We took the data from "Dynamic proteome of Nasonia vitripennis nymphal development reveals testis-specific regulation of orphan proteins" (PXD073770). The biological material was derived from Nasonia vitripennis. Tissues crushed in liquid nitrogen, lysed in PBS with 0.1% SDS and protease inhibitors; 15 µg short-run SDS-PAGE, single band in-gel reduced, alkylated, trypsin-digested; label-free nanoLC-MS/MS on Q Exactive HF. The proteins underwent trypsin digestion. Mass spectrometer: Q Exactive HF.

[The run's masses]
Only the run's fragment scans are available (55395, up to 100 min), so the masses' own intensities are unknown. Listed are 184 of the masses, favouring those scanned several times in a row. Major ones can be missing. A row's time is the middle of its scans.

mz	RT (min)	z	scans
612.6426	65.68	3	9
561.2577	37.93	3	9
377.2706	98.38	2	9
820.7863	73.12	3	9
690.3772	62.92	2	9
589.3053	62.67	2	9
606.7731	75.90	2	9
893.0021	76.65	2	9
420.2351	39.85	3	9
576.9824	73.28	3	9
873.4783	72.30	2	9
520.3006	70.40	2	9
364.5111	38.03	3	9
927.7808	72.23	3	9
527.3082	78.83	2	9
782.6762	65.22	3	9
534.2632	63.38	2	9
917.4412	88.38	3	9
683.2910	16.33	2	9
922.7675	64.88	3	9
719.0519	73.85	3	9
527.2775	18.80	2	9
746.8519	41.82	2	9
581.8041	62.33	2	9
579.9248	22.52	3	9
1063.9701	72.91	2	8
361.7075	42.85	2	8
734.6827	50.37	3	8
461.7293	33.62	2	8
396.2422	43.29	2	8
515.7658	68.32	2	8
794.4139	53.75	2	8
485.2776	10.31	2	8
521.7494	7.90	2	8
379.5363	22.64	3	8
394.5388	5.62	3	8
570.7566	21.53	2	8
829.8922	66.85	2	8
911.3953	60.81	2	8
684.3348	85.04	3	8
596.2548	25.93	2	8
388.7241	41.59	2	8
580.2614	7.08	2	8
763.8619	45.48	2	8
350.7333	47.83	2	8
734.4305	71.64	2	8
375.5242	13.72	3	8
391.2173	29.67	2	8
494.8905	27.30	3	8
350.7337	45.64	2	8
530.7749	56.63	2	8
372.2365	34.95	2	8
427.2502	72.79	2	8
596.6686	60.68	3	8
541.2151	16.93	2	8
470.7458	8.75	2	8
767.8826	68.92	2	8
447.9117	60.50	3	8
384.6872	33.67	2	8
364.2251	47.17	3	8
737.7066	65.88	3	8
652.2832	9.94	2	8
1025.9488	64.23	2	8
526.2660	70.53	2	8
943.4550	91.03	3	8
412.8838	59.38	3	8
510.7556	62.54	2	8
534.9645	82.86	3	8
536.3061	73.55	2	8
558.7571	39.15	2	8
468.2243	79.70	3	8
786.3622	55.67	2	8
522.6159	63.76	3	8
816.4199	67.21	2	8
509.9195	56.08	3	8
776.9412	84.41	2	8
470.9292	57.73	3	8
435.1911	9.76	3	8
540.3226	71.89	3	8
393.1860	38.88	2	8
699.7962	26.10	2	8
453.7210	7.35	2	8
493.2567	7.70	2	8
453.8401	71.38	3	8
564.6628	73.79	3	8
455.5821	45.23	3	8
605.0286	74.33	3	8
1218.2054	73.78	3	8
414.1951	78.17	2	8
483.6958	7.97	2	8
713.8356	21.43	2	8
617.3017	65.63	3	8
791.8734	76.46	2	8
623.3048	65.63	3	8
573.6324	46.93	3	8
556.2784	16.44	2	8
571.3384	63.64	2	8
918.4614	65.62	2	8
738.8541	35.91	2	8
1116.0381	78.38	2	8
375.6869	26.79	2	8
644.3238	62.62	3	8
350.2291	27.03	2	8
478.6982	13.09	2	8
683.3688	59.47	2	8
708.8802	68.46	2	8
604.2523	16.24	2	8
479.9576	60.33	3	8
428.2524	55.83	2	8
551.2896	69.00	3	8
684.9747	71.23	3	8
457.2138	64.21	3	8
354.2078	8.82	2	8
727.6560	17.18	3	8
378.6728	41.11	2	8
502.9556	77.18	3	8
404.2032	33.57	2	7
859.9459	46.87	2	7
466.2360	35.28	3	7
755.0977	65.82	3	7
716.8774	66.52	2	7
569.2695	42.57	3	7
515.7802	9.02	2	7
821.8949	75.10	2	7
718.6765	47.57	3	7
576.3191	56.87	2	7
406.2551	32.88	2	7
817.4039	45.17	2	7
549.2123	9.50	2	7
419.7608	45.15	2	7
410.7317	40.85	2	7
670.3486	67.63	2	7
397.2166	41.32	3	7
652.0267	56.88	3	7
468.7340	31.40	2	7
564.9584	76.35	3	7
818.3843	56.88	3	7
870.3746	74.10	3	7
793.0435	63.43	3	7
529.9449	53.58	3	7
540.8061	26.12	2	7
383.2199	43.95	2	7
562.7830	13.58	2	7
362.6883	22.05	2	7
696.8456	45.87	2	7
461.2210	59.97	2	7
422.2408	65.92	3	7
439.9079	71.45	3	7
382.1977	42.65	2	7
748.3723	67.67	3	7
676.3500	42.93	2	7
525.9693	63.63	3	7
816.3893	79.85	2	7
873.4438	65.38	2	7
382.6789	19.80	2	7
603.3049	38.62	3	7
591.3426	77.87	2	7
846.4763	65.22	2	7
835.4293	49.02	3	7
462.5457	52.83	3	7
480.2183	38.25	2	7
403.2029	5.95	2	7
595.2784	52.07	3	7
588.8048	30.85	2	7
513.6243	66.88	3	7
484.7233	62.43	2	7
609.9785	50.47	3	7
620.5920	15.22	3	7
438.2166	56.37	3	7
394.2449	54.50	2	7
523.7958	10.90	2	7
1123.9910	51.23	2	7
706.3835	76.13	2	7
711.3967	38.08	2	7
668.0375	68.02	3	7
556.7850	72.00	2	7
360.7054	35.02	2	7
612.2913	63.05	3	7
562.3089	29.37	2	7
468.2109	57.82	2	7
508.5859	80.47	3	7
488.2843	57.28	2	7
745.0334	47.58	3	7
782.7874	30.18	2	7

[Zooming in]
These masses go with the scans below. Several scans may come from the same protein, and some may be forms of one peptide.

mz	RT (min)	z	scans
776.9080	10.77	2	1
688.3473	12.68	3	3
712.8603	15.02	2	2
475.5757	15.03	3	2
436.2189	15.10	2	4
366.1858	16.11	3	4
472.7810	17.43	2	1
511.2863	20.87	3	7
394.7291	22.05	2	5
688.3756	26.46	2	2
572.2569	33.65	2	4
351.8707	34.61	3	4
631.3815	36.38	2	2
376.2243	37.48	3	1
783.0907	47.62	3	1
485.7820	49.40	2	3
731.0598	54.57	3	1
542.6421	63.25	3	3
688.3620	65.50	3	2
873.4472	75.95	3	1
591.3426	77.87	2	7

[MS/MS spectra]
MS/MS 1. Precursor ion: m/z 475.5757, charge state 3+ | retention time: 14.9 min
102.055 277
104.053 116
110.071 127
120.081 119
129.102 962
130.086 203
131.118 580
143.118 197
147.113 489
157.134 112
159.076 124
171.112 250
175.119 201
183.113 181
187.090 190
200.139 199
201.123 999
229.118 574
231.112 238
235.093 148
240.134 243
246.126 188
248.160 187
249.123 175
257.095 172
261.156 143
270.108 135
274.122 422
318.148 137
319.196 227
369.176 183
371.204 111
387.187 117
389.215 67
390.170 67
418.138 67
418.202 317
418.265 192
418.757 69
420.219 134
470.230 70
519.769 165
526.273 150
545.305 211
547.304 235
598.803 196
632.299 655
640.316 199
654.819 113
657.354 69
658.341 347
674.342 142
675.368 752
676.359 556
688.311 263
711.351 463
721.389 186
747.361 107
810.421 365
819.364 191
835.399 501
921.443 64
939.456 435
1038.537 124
What each peak is:
ion	m/z
y1	147.113
y3	261.156
y4	389.215
y5	526.273
y6	640.316
y7	711.351
y8	810.421
y9	939.456
y9++	470.230
y10	1038.537
y10++	519.769
y12++	598.803
b2	229.118
b4	387.187
y1-H2O	129.102
y1-NH3	130.086
y4-H2O	371.204
b4-H2O	369.176
a2	201.123
imm E	102.055
imm H	110.071
Best hit: VEGTVEVANHQGGK (confidence 0.99)
Protein: Apolipophorins (100120378, A0A7M7G5E8)

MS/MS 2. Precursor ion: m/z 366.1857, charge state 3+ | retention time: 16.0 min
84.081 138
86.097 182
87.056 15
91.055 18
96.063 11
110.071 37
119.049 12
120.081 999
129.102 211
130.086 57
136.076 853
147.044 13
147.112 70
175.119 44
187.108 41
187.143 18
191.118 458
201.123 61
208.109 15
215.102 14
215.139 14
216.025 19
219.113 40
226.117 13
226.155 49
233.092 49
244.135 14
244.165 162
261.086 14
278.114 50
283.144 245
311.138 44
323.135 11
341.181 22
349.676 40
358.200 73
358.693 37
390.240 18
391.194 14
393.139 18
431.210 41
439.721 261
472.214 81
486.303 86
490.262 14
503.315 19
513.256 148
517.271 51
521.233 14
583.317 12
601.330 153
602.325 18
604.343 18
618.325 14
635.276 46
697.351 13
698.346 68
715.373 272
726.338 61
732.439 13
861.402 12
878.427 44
What each peak is:
ion	m/z
y1	147.112
y2	244.165
y4	486.303
y5	601.330
y6	715.373
y7	878.427
y7++	439.721
y8++	513.256
b2	219.113
y1-H2O	129.102
y1-NH3	130.086
y2-H2O	226.155
y3-NH3	341.181
y5-H2O	583.317
y6-NH3	698.346
y6-NH3++	349.676
y7-NH3	861.402
y7-NH3++	431.210
a2	191.118
internal YN	278.114
internal FY-CO	283.144
internal FY	311.138
internal YND	393.139
internal NDKN	472.214
internal YNDK	521.233
imm K-NH3	84.081
imm N	87.056
imm F	120.081
imm Y	136.076
Best hit: AFYNDKNPK (confidence 0.99)
Protein: Apolipophorins (100120378, A0A7M7G5E8)

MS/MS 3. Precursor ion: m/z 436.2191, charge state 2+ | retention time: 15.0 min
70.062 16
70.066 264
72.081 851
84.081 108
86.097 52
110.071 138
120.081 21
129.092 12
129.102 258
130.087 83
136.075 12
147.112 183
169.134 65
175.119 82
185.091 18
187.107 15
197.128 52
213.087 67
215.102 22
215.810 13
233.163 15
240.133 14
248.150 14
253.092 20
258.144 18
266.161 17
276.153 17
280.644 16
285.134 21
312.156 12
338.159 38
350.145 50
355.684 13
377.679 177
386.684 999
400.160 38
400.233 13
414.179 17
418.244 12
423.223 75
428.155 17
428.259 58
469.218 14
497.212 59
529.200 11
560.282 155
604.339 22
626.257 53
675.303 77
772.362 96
What each peak is:
ion	m/z
y1	147.112
y2	276.153
y3	423.223
y4	560.282
y4++	280.644
y5	675.303
y5++	338.159
y6	772.362
y6++	386.684
b2	197.128
b3	312.156
y1-H2O	129.102
y1-NH3	130.087
y2-H2O	258.144
y6-H2O++	377.679
a2	169.134
internal PD-CO	185.091
internal PD	213.087
internal DH	253.092
internal HF	285.134
internal PDH	350.145
internal DHF	400.160
internal HFE	414.179
internal PDHF	497.212
internal DHFE	529.200
internal PDHFE	626.257
imm P	70.066
imm V	72.081
imm K-NH3	84.081
imm H	110.071
imm F	120.081
Best hit: VPDHFEK (confidence 0.99)
Protein: Apolipophorins (100120378, A0A7M7G5E8)

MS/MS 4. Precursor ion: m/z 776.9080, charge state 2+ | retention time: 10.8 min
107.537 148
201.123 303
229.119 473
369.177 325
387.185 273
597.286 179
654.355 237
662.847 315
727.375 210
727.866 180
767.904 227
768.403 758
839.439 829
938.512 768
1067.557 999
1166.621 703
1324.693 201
Relative to scan 1, this peptide measures about 128.10 Da heavier. Recurring here: that scan's b2 and b4. Shifted by that mass: that scan's y5 to 654.355 (y6 here), y6 to 768.403 (y7 here), y7 to 839.439 (y8 here), y8 to 938.512 (y9 here), y9 to 1067.557 (y10 here).
What each peak is:
ion	m/z
y6	654.355
y7	768.403
y8	839.439
y9	938.512
y10	1067.557
y11	1166.621
y13	1324.693
y13++	662.847
y14++	727.375
b2	229.119
b4	387.185
b4-H2O	369.177
b6-H2O	597.286
a2	201.123
parent-H2O++	767.904
Best hit: VEGTVEVANHQGGKK (confidence 0.99)
Protein: Apolipophorins (100120378, A0A7M7G5E8)

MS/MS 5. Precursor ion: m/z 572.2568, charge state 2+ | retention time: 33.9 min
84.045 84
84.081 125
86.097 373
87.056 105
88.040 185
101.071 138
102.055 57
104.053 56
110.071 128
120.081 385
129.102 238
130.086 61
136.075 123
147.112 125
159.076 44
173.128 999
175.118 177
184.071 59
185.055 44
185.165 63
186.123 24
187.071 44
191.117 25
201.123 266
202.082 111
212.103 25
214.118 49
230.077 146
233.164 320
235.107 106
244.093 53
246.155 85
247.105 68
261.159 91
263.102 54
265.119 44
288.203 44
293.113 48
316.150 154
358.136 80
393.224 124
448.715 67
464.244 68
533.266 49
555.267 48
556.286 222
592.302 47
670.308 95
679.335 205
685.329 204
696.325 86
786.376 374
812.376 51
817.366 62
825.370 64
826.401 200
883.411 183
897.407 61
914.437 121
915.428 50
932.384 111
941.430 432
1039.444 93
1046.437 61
What each peak is:
ion	m/z
y1	175.118
y2	246.155
y3	393.224
y4	556.286
y5	685.329
y6	786.376
y7	914.437
b2	230.077
b3	358.136
y7-NH3	897.407
y7-H2O++	448.715
a1	87.056
a2	202.082
imm E-H2O	84.045
imm D	88.040
imm Q	101.071
imm E	102.055
imm F	120.081
imm Y	136.075
Best hit: NDQTEYFAR (confidence 0.99)
Protein: Apolipophorins (100120378, A0A7M7G5E8)

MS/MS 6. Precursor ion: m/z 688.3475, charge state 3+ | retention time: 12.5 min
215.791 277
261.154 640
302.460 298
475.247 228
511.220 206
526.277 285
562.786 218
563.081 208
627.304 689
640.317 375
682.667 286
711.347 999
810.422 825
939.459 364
Compared with scan 1, this peptide measures about 638.32 Da heavier. The peaks in common include that scan's y3, y5, y6, y7, y8 and y9.
What each peak is:
ion	m/z
y3	261.154
y5	526.277
y6	640.317
y7	711.347
y8	810.422
y9	939.459
b5	511.220
b11++	562.786
b12++	627.304
parent-NH3+++	682.667
Best hit: SGQTHKVEGTVEVANHQGGK (confidence 0.90)
Protein: Apolipophorins (100120378, A0A7M7G5E8)

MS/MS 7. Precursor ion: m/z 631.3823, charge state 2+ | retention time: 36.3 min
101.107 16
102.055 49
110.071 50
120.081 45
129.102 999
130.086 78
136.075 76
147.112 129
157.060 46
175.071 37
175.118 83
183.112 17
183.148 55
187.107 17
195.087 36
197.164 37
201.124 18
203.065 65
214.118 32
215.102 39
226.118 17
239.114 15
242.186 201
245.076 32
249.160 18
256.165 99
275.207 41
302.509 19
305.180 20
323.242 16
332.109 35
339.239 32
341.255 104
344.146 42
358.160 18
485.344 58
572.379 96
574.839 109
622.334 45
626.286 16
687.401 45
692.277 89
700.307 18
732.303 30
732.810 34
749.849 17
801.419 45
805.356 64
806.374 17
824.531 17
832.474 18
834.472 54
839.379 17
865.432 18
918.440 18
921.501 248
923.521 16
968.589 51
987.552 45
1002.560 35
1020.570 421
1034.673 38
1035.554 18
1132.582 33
What each peak is:
ion	m/z
y1	147.112
y2	275.207
y4	485.344
y5	572.379
y6	687.401
y7	834.472
y8	921.501
y9	1020.570
y10++	574.839
b2	242.186
b3	341.255
b9	987.552
y1-H2O	129.102
y1-NH3	130.086
y9-H2O	1002.560
b3-H2O	323.242
internal PIK	339.239
imm K	101.107
imm F	120.081
Best hit: LKVSFDSPIKK (confidence 0.99)
Protein: Apolipophorins (100120378, A0A7M7G5E8)

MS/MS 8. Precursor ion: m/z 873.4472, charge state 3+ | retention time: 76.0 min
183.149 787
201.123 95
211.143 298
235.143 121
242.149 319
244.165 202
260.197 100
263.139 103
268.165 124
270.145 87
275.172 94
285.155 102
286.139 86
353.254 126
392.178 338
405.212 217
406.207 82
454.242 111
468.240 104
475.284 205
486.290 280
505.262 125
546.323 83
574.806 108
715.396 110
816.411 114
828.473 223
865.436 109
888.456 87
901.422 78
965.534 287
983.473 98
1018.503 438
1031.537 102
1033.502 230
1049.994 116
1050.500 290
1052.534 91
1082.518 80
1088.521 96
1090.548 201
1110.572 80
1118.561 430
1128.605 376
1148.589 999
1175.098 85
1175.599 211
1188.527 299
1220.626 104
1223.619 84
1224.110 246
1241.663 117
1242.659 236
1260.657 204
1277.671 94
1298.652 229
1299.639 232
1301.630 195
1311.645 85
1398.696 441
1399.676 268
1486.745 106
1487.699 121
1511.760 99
What each peak is:
ion	m/z
y2	275.172
y4	475.284
y5	546.323
y10	1148.589
y10++	574.806
y11	1311.645
y12	1398.696
y13	1511.760
y18++	1033.502
y20++	1118.561
y21++	1175.098
y22++	1223.619
b3	270.145
b12	1220.626
y14-NH3++	816.411
a3	242.149
internal PLG	268.165
y21++ iso1	1175.599
Best hit: TAPLGLTVC[+57.0215]GHISYPYDNLASIQK (confidence 0.90)
Protein: Apolipophorins (100120378, A0A7M7G5E8)

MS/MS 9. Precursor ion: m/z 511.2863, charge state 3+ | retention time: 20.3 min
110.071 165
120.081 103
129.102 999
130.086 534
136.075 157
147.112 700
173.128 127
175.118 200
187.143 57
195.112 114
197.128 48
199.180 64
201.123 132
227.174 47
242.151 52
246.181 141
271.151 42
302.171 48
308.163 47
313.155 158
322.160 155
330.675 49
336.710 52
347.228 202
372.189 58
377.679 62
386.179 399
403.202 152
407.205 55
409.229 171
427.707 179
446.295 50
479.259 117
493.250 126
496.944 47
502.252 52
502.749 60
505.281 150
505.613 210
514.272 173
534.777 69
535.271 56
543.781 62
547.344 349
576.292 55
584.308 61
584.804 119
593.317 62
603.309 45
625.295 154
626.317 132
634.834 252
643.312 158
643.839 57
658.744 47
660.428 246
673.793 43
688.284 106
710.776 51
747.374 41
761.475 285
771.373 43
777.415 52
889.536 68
What each peak is:
ion	m/z
y1	147.112
y2	246.181
y3	347.228
y4	446.295
y5	547.344
y6	660.428
y7	761.475
y8	889.536
b2	271.151
b3	386.179
b4	514.272
b5	643.312
b5++	322.160
b6	771.373
b8++	493.250
b9++	543.781
b10++	593.317
b11++	643.839
y1-H2O	129.102
y1-NH3	130.086
b5-H2O	625.295
b5-H2O++	313.155
b6-NH3++	377.679
b7-H2O++	427.707
b9-H2O++	534.777
b9-NH3++	535.271
b10-H2O++	584.308
b10-NH3++	584.804
b11-H2O++	634.834
parent-H2O+++	505.281
parent-NH3+++	505.613
internal TV-CO	173.128
internal TV	201.123
internal TVT	302.171
Best hit: RNDKEQTLTVTVK (confidence 0.99)
Protein: Apolipophorins (100120378, A0A7M7G5E8)

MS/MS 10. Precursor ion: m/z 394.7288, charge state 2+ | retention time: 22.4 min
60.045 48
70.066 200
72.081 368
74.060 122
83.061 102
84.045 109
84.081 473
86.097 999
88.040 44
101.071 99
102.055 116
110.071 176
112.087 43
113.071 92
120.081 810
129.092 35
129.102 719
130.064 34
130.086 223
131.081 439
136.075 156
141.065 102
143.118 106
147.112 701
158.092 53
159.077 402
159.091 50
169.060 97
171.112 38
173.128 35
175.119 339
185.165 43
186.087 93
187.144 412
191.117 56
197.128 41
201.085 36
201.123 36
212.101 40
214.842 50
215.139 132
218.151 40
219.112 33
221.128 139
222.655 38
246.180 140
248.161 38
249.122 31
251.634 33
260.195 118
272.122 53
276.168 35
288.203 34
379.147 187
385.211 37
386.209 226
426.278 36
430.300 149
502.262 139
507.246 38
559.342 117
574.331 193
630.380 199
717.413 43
What each peak is:
ion	m/z
y1	147.112
y2	246.180
y4	430.300
y5	559.342
y6	630.380
y7	717.413
b2	159.077
y1-H2O	129.102
y1-NH3	130.086
b2-H2O	141.065
b3-H2O	212.101
a2	131.081
internal AE	201.085
internal AEA	272.122
imm S	60.045
imm V	72.081
imm E-H2O	84.045
imm K-NH3	84.081
imm L/I	86.097
imm E	102.055
Best hit: ASAEALVK (confidence 0.99)
Protein: Apolipophorins (100120378, A0A7M7G5E8)

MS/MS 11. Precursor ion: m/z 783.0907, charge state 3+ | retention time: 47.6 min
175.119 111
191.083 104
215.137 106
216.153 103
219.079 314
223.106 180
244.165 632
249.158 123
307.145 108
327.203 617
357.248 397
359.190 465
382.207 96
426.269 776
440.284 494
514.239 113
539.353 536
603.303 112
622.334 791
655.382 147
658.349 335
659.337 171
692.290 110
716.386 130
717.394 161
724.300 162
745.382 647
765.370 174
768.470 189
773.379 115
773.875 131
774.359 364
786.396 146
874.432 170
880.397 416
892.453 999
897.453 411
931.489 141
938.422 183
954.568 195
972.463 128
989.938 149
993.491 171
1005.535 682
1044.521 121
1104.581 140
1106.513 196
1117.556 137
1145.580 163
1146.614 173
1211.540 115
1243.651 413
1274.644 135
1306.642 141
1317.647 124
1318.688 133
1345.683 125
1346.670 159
What each peak is:
ion	m/z
y3	359.190
y6	658.349
y7	745.382
y8	892.453
y9	1005.535
y12	1306.642
b5	655.382
b6	768.470
b8	954.568
b11	1243.651
b11++	622.334
y8-H2O	874.432
Best hit: RKQEIISVSSDVLFSNGKPDK (confidence 0.99)
Protein: Apolipophorins (100120378, A0A7M7G5E8)

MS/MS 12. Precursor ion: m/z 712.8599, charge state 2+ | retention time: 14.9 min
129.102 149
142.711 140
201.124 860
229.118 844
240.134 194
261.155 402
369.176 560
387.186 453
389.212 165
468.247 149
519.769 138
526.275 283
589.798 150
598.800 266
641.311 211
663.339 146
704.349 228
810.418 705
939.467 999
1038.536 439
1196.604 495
The same neutral mass as scan 1, at another charge and at about the same time. Recurring here: scan 1's y3, y4, y5, y8, y9, y10, y10++ and y12++.
What each peak is:
ion	m/z
y3	261.155
y4	389.212
y5	526.275
y8	810.418
y9	939.467
y10	1038.536
y10++	519.769
y12	1196.604
y12++	598.800
b2	229.118
b4	387.186
y1-H2O	129.102
y12-H2O++	589.798
b4-H2O	369.176
b5-H2O	468.247
a2	201.124
parent-NH3++	704.349
Best hit: VEGTVEVANHQGGK (confidence 0.99)
Protein: Apolipophorins (100120378, A0A7M7G5E8)

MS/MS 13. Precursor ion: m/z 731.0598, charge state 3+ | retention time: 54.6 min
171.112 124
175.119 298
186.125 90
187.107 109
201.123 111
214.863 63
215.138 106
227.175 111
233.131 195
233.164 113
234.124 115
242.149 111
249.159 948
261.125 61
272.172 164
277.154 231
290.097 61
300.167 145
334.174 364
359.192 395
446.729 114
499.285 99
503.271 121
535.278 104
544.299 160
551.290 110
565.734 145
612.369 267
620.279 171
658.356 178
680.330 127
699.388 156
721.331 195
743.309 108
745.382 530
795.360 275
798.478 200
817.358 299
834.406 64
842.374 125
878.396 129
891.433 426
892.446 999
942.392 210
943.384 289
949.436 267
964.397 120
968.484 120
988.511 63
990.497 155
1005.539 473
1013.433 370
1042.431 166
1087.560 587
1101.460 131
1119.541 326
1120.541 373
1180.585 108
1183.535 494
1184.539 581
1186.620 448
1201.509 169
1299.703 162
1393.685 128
Compared with scan 11, this peptide measures about 156.09 Da lighter. The peaks in common include scan 11's y3, y6, y7, y8 and y9. Shifted by that mass: scan 11's b5 to 499.285 (b4 here), b6 to 612.369 (b5 here), b8 to 798.478 (b7 here), b11 to 1087.560 (b10 here).
What each peak is:
ion	m/z
y3	359.192
y5	544.299
y6	658.356
y7	745.382
y8	892.446
y8++	446.729
y9	1005.539
y9++	503.271
y13	1393.685
b4	499.285
b5	612.369
b7	798.478
b10	1087.560
b11	1186.620
b12	1299.703
y9-NH3	988.511
b10-H2O++	535.278
internal SSD	290.097
internal NGK	300.167
Best hit: KQEIISVSSDVLFSNGKPDK (confidence 0.99)
Protein: Apolipophorins (100120378, A0A7M7G5E8)
Probable co-eluting peptide: NHAEYQVC[+57.0215]GAAVGLTGDIC[+57.0215]R (3+), giving y1 175.119, y5 620.279, y6 721.331, b6 743.309, y7 834.406, b7 842.374, y8 891.433, y9 990.497, b11 1201.509

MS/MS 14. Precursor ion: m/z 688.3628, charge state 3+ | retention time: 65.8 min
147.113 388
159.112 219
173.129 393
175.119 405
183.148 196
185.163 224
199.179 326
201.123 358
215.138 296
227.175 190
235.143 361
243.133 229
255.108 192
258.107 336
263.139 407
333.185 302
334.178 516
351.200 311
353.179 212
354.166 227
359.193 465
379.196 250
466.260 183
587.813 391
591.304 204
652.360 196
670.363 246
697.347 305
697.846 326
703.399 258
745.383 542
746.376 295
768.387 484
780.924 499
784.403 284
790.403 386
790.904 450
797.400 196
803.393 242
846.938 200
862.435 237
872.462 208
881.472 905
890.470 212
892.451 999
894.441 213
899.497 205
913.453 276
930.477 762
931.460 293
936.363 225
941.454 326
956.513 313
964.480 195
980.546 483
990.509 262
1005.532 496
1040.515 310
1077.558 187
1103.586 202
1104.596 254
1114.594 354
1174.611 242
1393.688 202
Against scan 13, this peptide measures about 128.09 Da lighter. The peaks in common include scan 13's y3, y7, y8, y9 and y13.
What each peak is:
ion	m/z
y1	147.113
y3	359.193
y7	745.383
y8	892.451
y9	1005.532
y10	1104.596
y13	1393.688
y13++	697.347
y15++	790.403
y16++	846.938
b2	258.107
y4-H2O++	235.143
b3-H2O	353.179
b3-NH3	354.166
b4-H2O	466.260
b6-H2O	652.360
b9-H2O	941.454
b10-H2O	1040.515
y13++ iso1	697.846
y15++ iso1	790.904
Best hit: QEIISVSSDVLFSNGKPDK (confidence 0.99)
Protein: Apolipophorins (100120378, A0A7M7G5E8)

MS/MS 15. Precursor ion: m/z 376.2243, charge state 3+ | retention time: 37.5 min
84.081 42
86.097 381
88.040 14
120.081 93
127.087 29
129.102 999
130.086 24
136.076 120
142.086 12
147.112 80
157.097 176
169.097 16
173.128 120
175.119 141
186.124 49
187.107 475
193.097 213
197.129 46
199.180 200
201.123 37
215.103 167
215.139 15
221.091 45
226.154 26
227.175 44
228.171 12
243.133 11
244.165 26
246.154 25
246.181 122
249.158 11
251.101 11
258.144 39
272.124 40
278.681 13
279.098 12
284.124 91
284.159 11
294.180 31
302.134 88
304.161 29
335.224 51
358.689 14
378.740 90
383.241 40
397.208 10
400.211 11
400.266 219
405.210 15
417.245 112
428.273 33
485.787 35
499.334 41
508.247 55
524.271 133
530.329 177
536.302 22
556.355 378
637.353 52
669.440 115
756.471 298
What each peak is:
ion	m/z
y1	175.119
y3	400.266
y4	499.334
y5	556.355
y5++	278.681
y6	669.440
y6++	335.224
y7	756.471
y7++	378.740
y8++	428.273
y9++	485.787
b2	157.097
b3	272.124
y3-NH3	383.241
a2	129.102
internal VS-H2O	169.097
internal SL-CO	173.128
internal VS	187.107
internal VP	197.129
internal SL	201.123
internal VD	215.103
internal PK	226.154
internal SLG	258.144
internal DVS-H2O	284.124
internal DVS	302.134
imm K-NH3	84.081
imm L/I	86.097
imm D	88.040
Best hit: GVDVSLGVPKR (confidence 0.99)
Protein: Apolipophorins (100120378, A0A7M7G5E8)

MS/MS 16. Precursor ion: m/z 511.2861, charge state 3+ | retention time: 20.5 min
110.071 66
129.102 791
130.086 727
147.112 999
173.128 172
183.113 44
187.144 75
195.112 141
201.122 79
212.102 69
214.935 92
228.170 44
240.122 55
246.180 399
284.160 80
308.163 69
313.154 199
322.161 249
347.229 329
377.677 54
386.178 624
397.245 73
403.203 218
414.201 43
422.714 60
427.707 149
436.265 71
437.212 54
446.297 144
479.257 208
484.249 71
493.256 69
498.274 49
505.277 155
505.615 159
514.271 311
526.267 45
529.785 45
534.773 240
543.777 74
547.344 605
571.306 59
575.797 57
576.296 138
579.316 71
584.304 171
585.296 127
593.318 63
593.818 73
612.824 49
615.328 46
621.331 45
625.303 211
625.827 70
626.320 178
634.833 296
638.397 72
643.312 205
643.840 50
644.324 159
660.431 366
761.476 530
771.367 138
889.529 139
The same precursor as scan 9 and at about the same time. Recurring here: scan 9's y1, y2, y3, y4, y5, y6, y7 and y8.
What each peak is:
ion	m/z
y1	147.112
y2	246.180
y3	347.229
y4	446.297
y5	547.344
y6	660.431
y7	761.476
y8	889.529
b3	386.178
b4	514.271
b5	643.312
b5++	322.161
b6	771.367
b8++	493.256
b9++	543.777
b10++	593.318
b11++	643.840
y1-H2O	129.102
y1-NH3	130.086
y2-H2O	228.170
y8-H2O++	436.265
b5-H2O	625.303
b5-H2O++	313.154
b6-NH3++	377.677
b7-H2O++	427.707
b8-H2O++	484.249
b9-H2O++	534.773
b10-H2O++	584.304
b11-H2O++	634.833
parent-H2O+++	505.277
parent-NH3+++	505.615
internal TV-CO	173.128
internal TV-H2O	183.113
internal TV	201.122
b10++ iso1	593.818
Best hit: RNDKEQTLTVTVK (confidence 0.99)
Protein: Apolipophorins (100120378, A0A7M7G5E8)

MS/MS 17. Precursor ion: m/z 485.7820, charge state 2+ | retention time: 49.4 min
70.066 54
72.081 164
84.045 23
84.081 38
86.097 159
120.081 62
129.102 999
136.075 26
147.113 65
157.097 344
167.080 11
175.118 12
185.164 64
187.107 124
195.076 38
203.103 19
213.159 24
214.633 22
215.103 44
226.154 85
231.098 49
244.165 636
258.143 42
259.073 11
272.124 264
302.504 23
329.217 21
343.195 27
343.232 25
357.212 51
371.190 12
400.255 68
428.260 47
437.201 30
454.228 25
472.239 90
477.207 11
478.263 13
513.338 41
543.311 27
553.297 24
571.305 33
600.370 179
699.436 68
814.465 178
Against scan 15, this peptide measures about 156.10 Da lighter. The peaks in common include scan 15's b2 and b3. Shifted by that mass: that scan's y3 to 244.165 (y2 here), y4 to 343.232 (y3 here), y5 to 400.255 (y4 here), y6 to 513.338 (y5 here), y7 to 600.370 (y6 here).
What each peak is:
ion	m/z
y1	147.113
y2	244.165
y3	343.232
y4	400.255
y5	513.338
y6	600.370
y7	699.436
y8	814.465
b2	157.097
b3	272.124
b4	371.190
b6	571.305
y2-H2O	226.154
b6-H2O	553.297
a2	129.102
a4	343.195
a6	543.311
internal VS	187.107
internal VD	215.103
internal SLG	258.143
internal VSLG	357.212
imm P	70.066
imm V	72.081
imm K-NH3	84.081
imm L/I	86.097
Best hit: GVDVSLGVPK (confidence 0.99)
Protein: Apolipophorins (100120378, A0A7M7G5E8)

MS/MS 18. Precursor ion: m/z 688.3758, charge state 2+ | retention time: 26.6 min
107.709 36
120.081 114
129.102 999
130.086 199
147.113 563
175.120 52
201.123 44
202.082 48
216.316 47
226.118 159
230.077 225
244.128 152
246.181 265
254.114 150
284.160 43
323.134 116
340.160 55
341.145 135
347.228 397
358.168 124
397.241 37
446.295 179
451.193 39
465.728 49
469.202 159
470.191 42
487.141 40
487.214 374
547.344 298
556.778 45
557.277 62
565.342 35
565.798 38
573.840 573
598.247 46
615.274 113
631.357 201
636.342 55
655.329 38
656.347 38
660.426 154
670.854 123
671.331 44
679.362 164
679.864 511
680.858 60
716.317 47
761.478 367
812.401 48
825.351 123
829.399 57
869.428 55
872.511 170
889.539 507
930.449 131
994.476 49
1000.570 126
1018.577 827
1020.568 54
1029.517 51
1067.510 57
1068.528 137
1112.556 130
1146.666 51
Against scan 16, this peptide measures about 156.10 Da lighter. Recurring here: scan 16's y1, y2, y3, y4, y5, y6, y7 and y8. Shifted by that mass, divided by the ion's charge: that scan's b3 to 230.077 (b2 here), b4 to 358.168 (b3 here), b5 to 487.214 (b4 here), b6 to 615.274 (b5 here), b9++ to 465.728 (b8++ here).
What each peak is:
ion	m/z
y1	147.113
y2	246.181
y3	347.228
y4	446.295
y5	547.344
y6	660.426
y7	761.478
y8	889.539
y9	1018.577
y10	1146.666
y10++	573.840
y11++	631.357
b2	230.077
b3	358.168
b4	487.214
b5	615.274
b6	716.317
b7	829.399
b8	930.449
b8++	465.728
b9	1029.517
y1-H2O	129.102
y1-NH3	130.086
y8-NH3	872.511
y9-H2O	1000.570
b3-H2O	340.160
b3-NH3	341.145
b4-H2O	469.202
b4-NH3	470.191
b5-NH3	598.247
b10-H2O	1112.556
b10-H2O++	556.778
b10-NH3++	557.277
a2	202.082
parent-H2O++	679.362
parent-NH3++	679.864
internal TV	201.123
internal DK	244.128
Best hit: NDKEQTLTVTVK (confidence 0.99)
Protein: Apolipophorins (100120378, A0A7M7G5E8)

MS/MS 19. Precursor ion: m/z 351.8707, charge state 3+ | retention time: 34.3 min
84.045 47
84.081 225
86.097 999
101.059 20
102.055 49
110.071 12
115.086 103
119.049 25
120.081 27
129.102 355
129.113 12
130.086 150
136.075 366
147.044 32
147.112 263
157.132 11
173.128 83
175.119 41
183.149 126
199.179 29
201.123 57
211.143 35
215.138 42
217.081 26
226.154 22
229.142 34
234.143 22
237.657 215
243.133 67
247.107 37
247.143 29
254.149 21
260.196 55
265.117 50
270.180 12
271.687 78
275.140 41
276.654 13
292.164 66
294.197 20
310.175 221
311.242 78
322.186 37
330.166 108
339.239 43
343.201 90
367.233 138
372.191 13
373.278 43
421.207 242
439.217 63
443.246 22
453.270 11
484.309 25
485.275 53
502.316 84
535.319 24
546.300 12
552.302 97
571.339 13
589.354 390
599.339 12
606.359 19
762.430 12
What each peak is:
ion	m/z
y1	147.112
y2	310.175
y3	439.217
y4	552.302
y4++	276.654
y6	762.430
b2	292.164
y1-H2O	129.102
y1-NH3	130.086
y3-H2O	421.207
b2-NH3	275.140
b3-NH3	372.191
b4-NH3	485.275
internal PI-CO	183.149
internal PI	211.143
internal LE-CO	215.138
internal KP	226.154
internal LE	243.133
internal KPI	339.239
internal PILE	453.270
imm E-H2O	84.045
imm K-NH3	84.081
imm L/I	86.097
imm E	102.055
imm Y	136.075
Best hit: YKPILEYK (confidence 0.99)
Protein: Apolipophorins (100120378, A0A7M7G5E8)

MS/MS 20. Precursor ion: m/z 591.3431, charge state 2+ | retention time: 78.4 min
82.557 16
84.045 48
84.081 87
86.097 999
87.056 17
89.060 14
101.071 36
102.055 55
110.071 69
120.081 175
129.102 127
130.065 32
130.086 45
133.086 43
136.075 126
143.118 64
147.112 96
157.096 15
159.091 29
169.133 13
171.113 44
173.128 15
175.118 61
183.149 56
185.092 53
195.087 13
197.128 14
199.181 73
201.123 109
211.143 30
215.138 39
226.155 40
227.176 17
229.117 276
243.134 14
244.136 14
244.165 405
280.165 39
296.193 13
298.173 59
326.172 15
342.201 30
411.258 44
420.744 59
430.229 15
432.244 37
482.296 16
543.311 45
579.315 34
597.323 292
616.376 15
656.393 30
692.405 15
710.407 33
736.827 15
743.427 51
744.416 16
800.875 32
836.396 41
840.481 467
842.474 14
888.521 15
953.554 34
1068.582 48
What each peak is:
ion	m/z
y1	147.112
y2	244.165
y4	430.229
y5	543.311
y6	656.393
y7	743.427
y8	840.481
y8++	420.744
y9	953.554
y10	1068.582
b2	229.117
b3	342.201
y1-H2O	129.102
y1-NH3	130.086
y2-H2O	226.155
a2	201.123
internal PS-CO	157.096
internal IP-CO	183.149
internal PS	185.092
internal IL-CO	199.181
internal IP	211.143
internal IL	227.176
internal IPS-H2O	280.165
internal IPS	298.173
internal DIP	326.172
internal IPSI	411.258
internal PSILA	482.296
internal PSILAD	597.323
imm K-NH3	84.081
imm L/I	86.097
Best hit: IDIPSILADPK (confidence 0.99)
Protein: Apolipophorins (100120378, A0A7M7G5E8)

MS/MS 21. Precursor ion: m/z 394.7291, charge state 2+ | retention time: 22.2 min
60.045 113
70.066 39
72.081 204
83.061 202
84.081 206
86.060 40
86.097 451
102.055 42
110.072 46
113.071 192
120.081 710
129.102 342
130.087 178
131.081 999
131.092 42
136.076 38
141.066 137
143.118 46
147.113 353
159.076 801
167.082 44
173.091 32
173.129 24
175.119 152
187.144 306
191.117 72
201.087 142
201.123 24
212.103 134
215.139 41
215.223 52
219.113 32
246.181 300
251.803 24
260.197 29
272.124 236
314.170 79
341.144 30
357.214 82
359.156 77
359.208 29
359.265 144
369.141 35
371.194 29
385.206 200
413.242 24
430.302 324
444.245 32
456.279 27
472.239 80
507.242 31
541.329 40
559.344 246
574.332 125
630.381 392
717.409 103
The same precursor as scan 10 and at about the same time. The peaks in common include scan 10's b2, y1, y2, y4, y5, y6 and y7.
What each peak is:
ion	m/z
y1	147.113
y2	246.181
y3	359.265
y4	430.302
y5	559.344
y6	630.381
y7	717.409
y7++	359.208
b2	159.076
b4	359.156
y1-H2O	129.102
y1-NH3	130.087
y5-H2O	541.329
b2-H2O	141.066
b3-H2O	212.103
b4-H2O	341.144
a2	131.081
internal AE-CO	173.091
internal AE	201.087
internal AEA	272.124
internal EAL	314.170
internal AEAL	385.206
internal EALV	413.242
imm S	60.045
imm V	72.081
imm K-NH3	84.081
imm L/I	86.097
imm E	102.055
Best hit: ASAEALVK (confidence 0.99)
Protein: Apolipophorins (100120378, A0A7M7G5E8)

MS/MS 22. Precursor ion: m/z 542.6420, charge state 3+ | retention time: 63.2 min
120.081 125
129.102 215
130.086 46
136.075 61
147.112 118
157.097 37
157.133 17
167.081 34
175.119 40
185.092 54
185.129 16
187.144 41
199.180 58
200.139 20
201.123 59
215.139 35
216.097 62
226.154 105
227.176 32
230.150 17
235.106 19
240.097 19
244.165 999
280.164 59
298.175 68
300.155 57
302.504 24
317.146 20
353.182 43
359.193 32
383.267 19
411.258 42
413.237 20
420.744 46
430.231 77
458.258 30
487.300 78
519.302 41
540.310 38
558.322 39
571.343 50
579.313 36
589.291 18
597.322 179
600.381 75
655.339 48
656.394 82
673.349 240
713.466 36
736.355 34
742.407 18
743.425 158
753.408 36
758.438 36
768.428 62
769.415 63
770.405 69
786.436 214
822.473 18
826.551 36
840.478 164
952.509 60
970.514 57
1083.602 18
Compared with scan 20, the neutral mass is about 444.23 Da heavier. Recurring here: that scan's y1, y2, y4, y6, y7, y8 and y8++. Moved by the same mass: scan 20's b2 to 673.349 (b6 here), b3 to 786.436 (b7 here).
What each peak is:
ion	m/z
y1	147.112
y2	244.165
y3	359.193
y4	430.231
y6	656.394
y7	743.425
y8	840.478
y8++	420.744
b2	216.097
b3	317.146
b5	558.322
b6	673.349
b7	786.436
b9	970.514
b10	1083.602
y1-H2O	129.102
y1-NH3	130.086
y2-H2O	226.154
y8-H2O	822.473
b5-H2O	540.310
b6-H2O	655.339
b7-H2O	768.428
b7-NH3	769.415
b9-H2O	952.509
a7	758.438
internal PS-CO	157.097
internal LA-CO	157.133
internal PS-H2O	167.081
internal PS	185.092
internal LA	185.129
internal IL-CO	199.180
internal SI	201.123
internal IL	227.176
internal TK	230.150
internal IPS-H2O	280.164
internal IPS	298.175
internal LAD	300.155
internal IPSI	411.258
internal ILAD	413.237
internal TKID	458.258
internal PSILAD	597.322
Best hit: TNTKIDIPSILADPK (confidence 0.99)
Protein: Apolipophorins (100120378, A0A7M7G5E8)

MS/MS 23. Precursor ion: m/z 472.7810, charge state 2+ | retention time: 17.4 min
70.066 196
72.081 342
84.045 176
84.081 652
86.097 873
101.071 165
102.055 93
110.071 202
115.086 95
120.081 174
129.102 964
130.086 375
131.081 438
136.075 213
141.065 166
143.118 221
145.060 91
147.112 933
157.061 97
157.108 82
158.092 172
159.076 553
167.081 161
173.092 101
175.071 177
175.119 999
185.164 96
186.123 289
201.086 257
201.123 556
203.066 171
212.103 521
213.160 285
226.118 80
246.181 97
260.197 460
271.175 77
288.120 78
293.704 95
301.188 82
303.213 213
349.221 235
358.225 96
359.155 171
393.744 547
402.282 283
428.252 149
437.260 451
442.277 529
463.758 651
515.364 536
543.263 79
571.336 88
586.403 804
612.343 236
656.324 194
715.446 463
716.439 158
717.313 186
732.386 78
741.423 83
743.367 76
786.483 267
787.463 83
Against scan 21, this peptide measures about 156.10 Da heavier. Shared peaks include that scan's b2 and b4. Moved by the same mass: scan 21's y1 to 303.213 (y2 here), y2 to 402.282 (y3 here), y3 to 515.364 (y4 here), y4 to 586.403 (y5 here), y5 to 715.446 (y6 here).
What each peak is:
ion	m/z
y1	175.119
y2	303.213
y3	402.282
y4	515.364
y5	586.403
y5++	293.704
y6	715.446
y6++	358.225
y7	786.483
y7++	393.744
y8++	437.260
b2	159.076
b4	359.155
y1-H2O	157.108
y1-NH3	158.092
y6-H2O++	349.221
y8-H2O++	428.252
b2-H2O	141.065
b3-H2O	212.103
a2	131.081
internal AE-CO	173.092
internal LV-CO	185.164
internal AE	201.086
internal LV	213.160
internal SAE	288.120
imm V	72.081
imm E-H2O	84.045
imm K-NH3	84.081
imm L/I	86.097
imm E	102.055
Best hit: ASAEALVKR (confidence 0.99)
Protein: Apolipophorins (100120378, A0A7M7G5E8)

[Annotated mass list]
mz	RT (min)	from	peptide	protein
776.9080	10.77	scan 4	VEGTVEVANHQGGKK	Apolipophorins (A0A7M7G5E8)
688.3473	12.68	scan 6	SGQTHKVEGTVEVANHQGGK	Apolipophorins (A0A7M7G5E8)
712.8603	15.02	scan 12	VEGTVEVANHQGGK	Apolipophorins (A0A7M7G5E8)
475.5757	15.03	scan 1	VEGTVEVANHQGGK	Apolipophorins (A0A7M7G5E8)
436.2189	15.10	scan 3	VPDHFEK	Apolipophorins (A0A7M7G5E8)
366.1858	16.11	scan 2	AFYNDKNPK	Apolipophorins (A0A7M7G5E8)
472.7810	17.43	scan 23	ASAEALVKR	Apolipophorins (A0A7M7G5E8)
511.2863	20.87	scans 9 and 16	RNDKEQTLTVTVK	Apolipophorins (A0A7M7G5E8)
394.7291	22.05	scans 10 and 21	ASAEALVK	Apolipophorins (A0A7M7G5E8)
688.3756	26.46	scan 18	NDKEQTLTVTVK	Apolipophorins (A0A7M7G5E8)
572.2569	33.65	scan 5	NDQTEYFAR	Apolipophorins (A0A7M7G5E8)
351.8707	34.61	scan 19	YKPILEYK	Apolipophorins (A0A7M7G5E8)
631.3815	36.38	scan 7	LKVSFDSPIKK	Apolipophorins (A0A7M7G5E8)
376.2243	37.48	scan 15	GVDVSLGVPKR	Apolipophorins (A0A7M7G5E8)
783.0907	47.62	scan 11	RKQEIISVSSDVLFSNGKPDK	Apolipophorins (A0A7M7G5E8)
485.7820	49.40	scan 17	GVDVSLGVPK	Apolipophorins (A0A7M7G5E8)
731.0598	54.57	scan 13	KQEIISVSSDVLFSNGKPDK	Apolipophorins (A0A7M7G5E8)
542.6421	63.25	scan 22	TNTKIDIPSILADPK	Apolipophorins (A0A7M7G5E8)
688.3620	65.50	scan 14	QEIISVSSDVLFSNGKPDK	Apolipophorins (A0A7M7G5E8)
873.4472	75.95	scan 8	TAPLGLTVC[+57.0215]GHISYPYDNLASIQK	Apolipophorins (A0A7M7G5E8)
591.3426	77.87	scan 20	IDIPSILADPK	Apolipophorins (A0A7M7G5E8)

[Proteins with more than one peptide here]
- Scans 1, 2, 3, 4, 5, 6, 7, 8, 9, 10, 11, 12, 13, 14, 15, 16, 17, 18, 19, 20, 21, 22 and 23: 20 peptides of Apolipophorins (100120378, A0A7M7G5E8). These scans cover residues 830-844, 899-929, 949-972, 1000-1008, 1041-1081, 1092-1106 and 1118-1138 of its 3385 residues.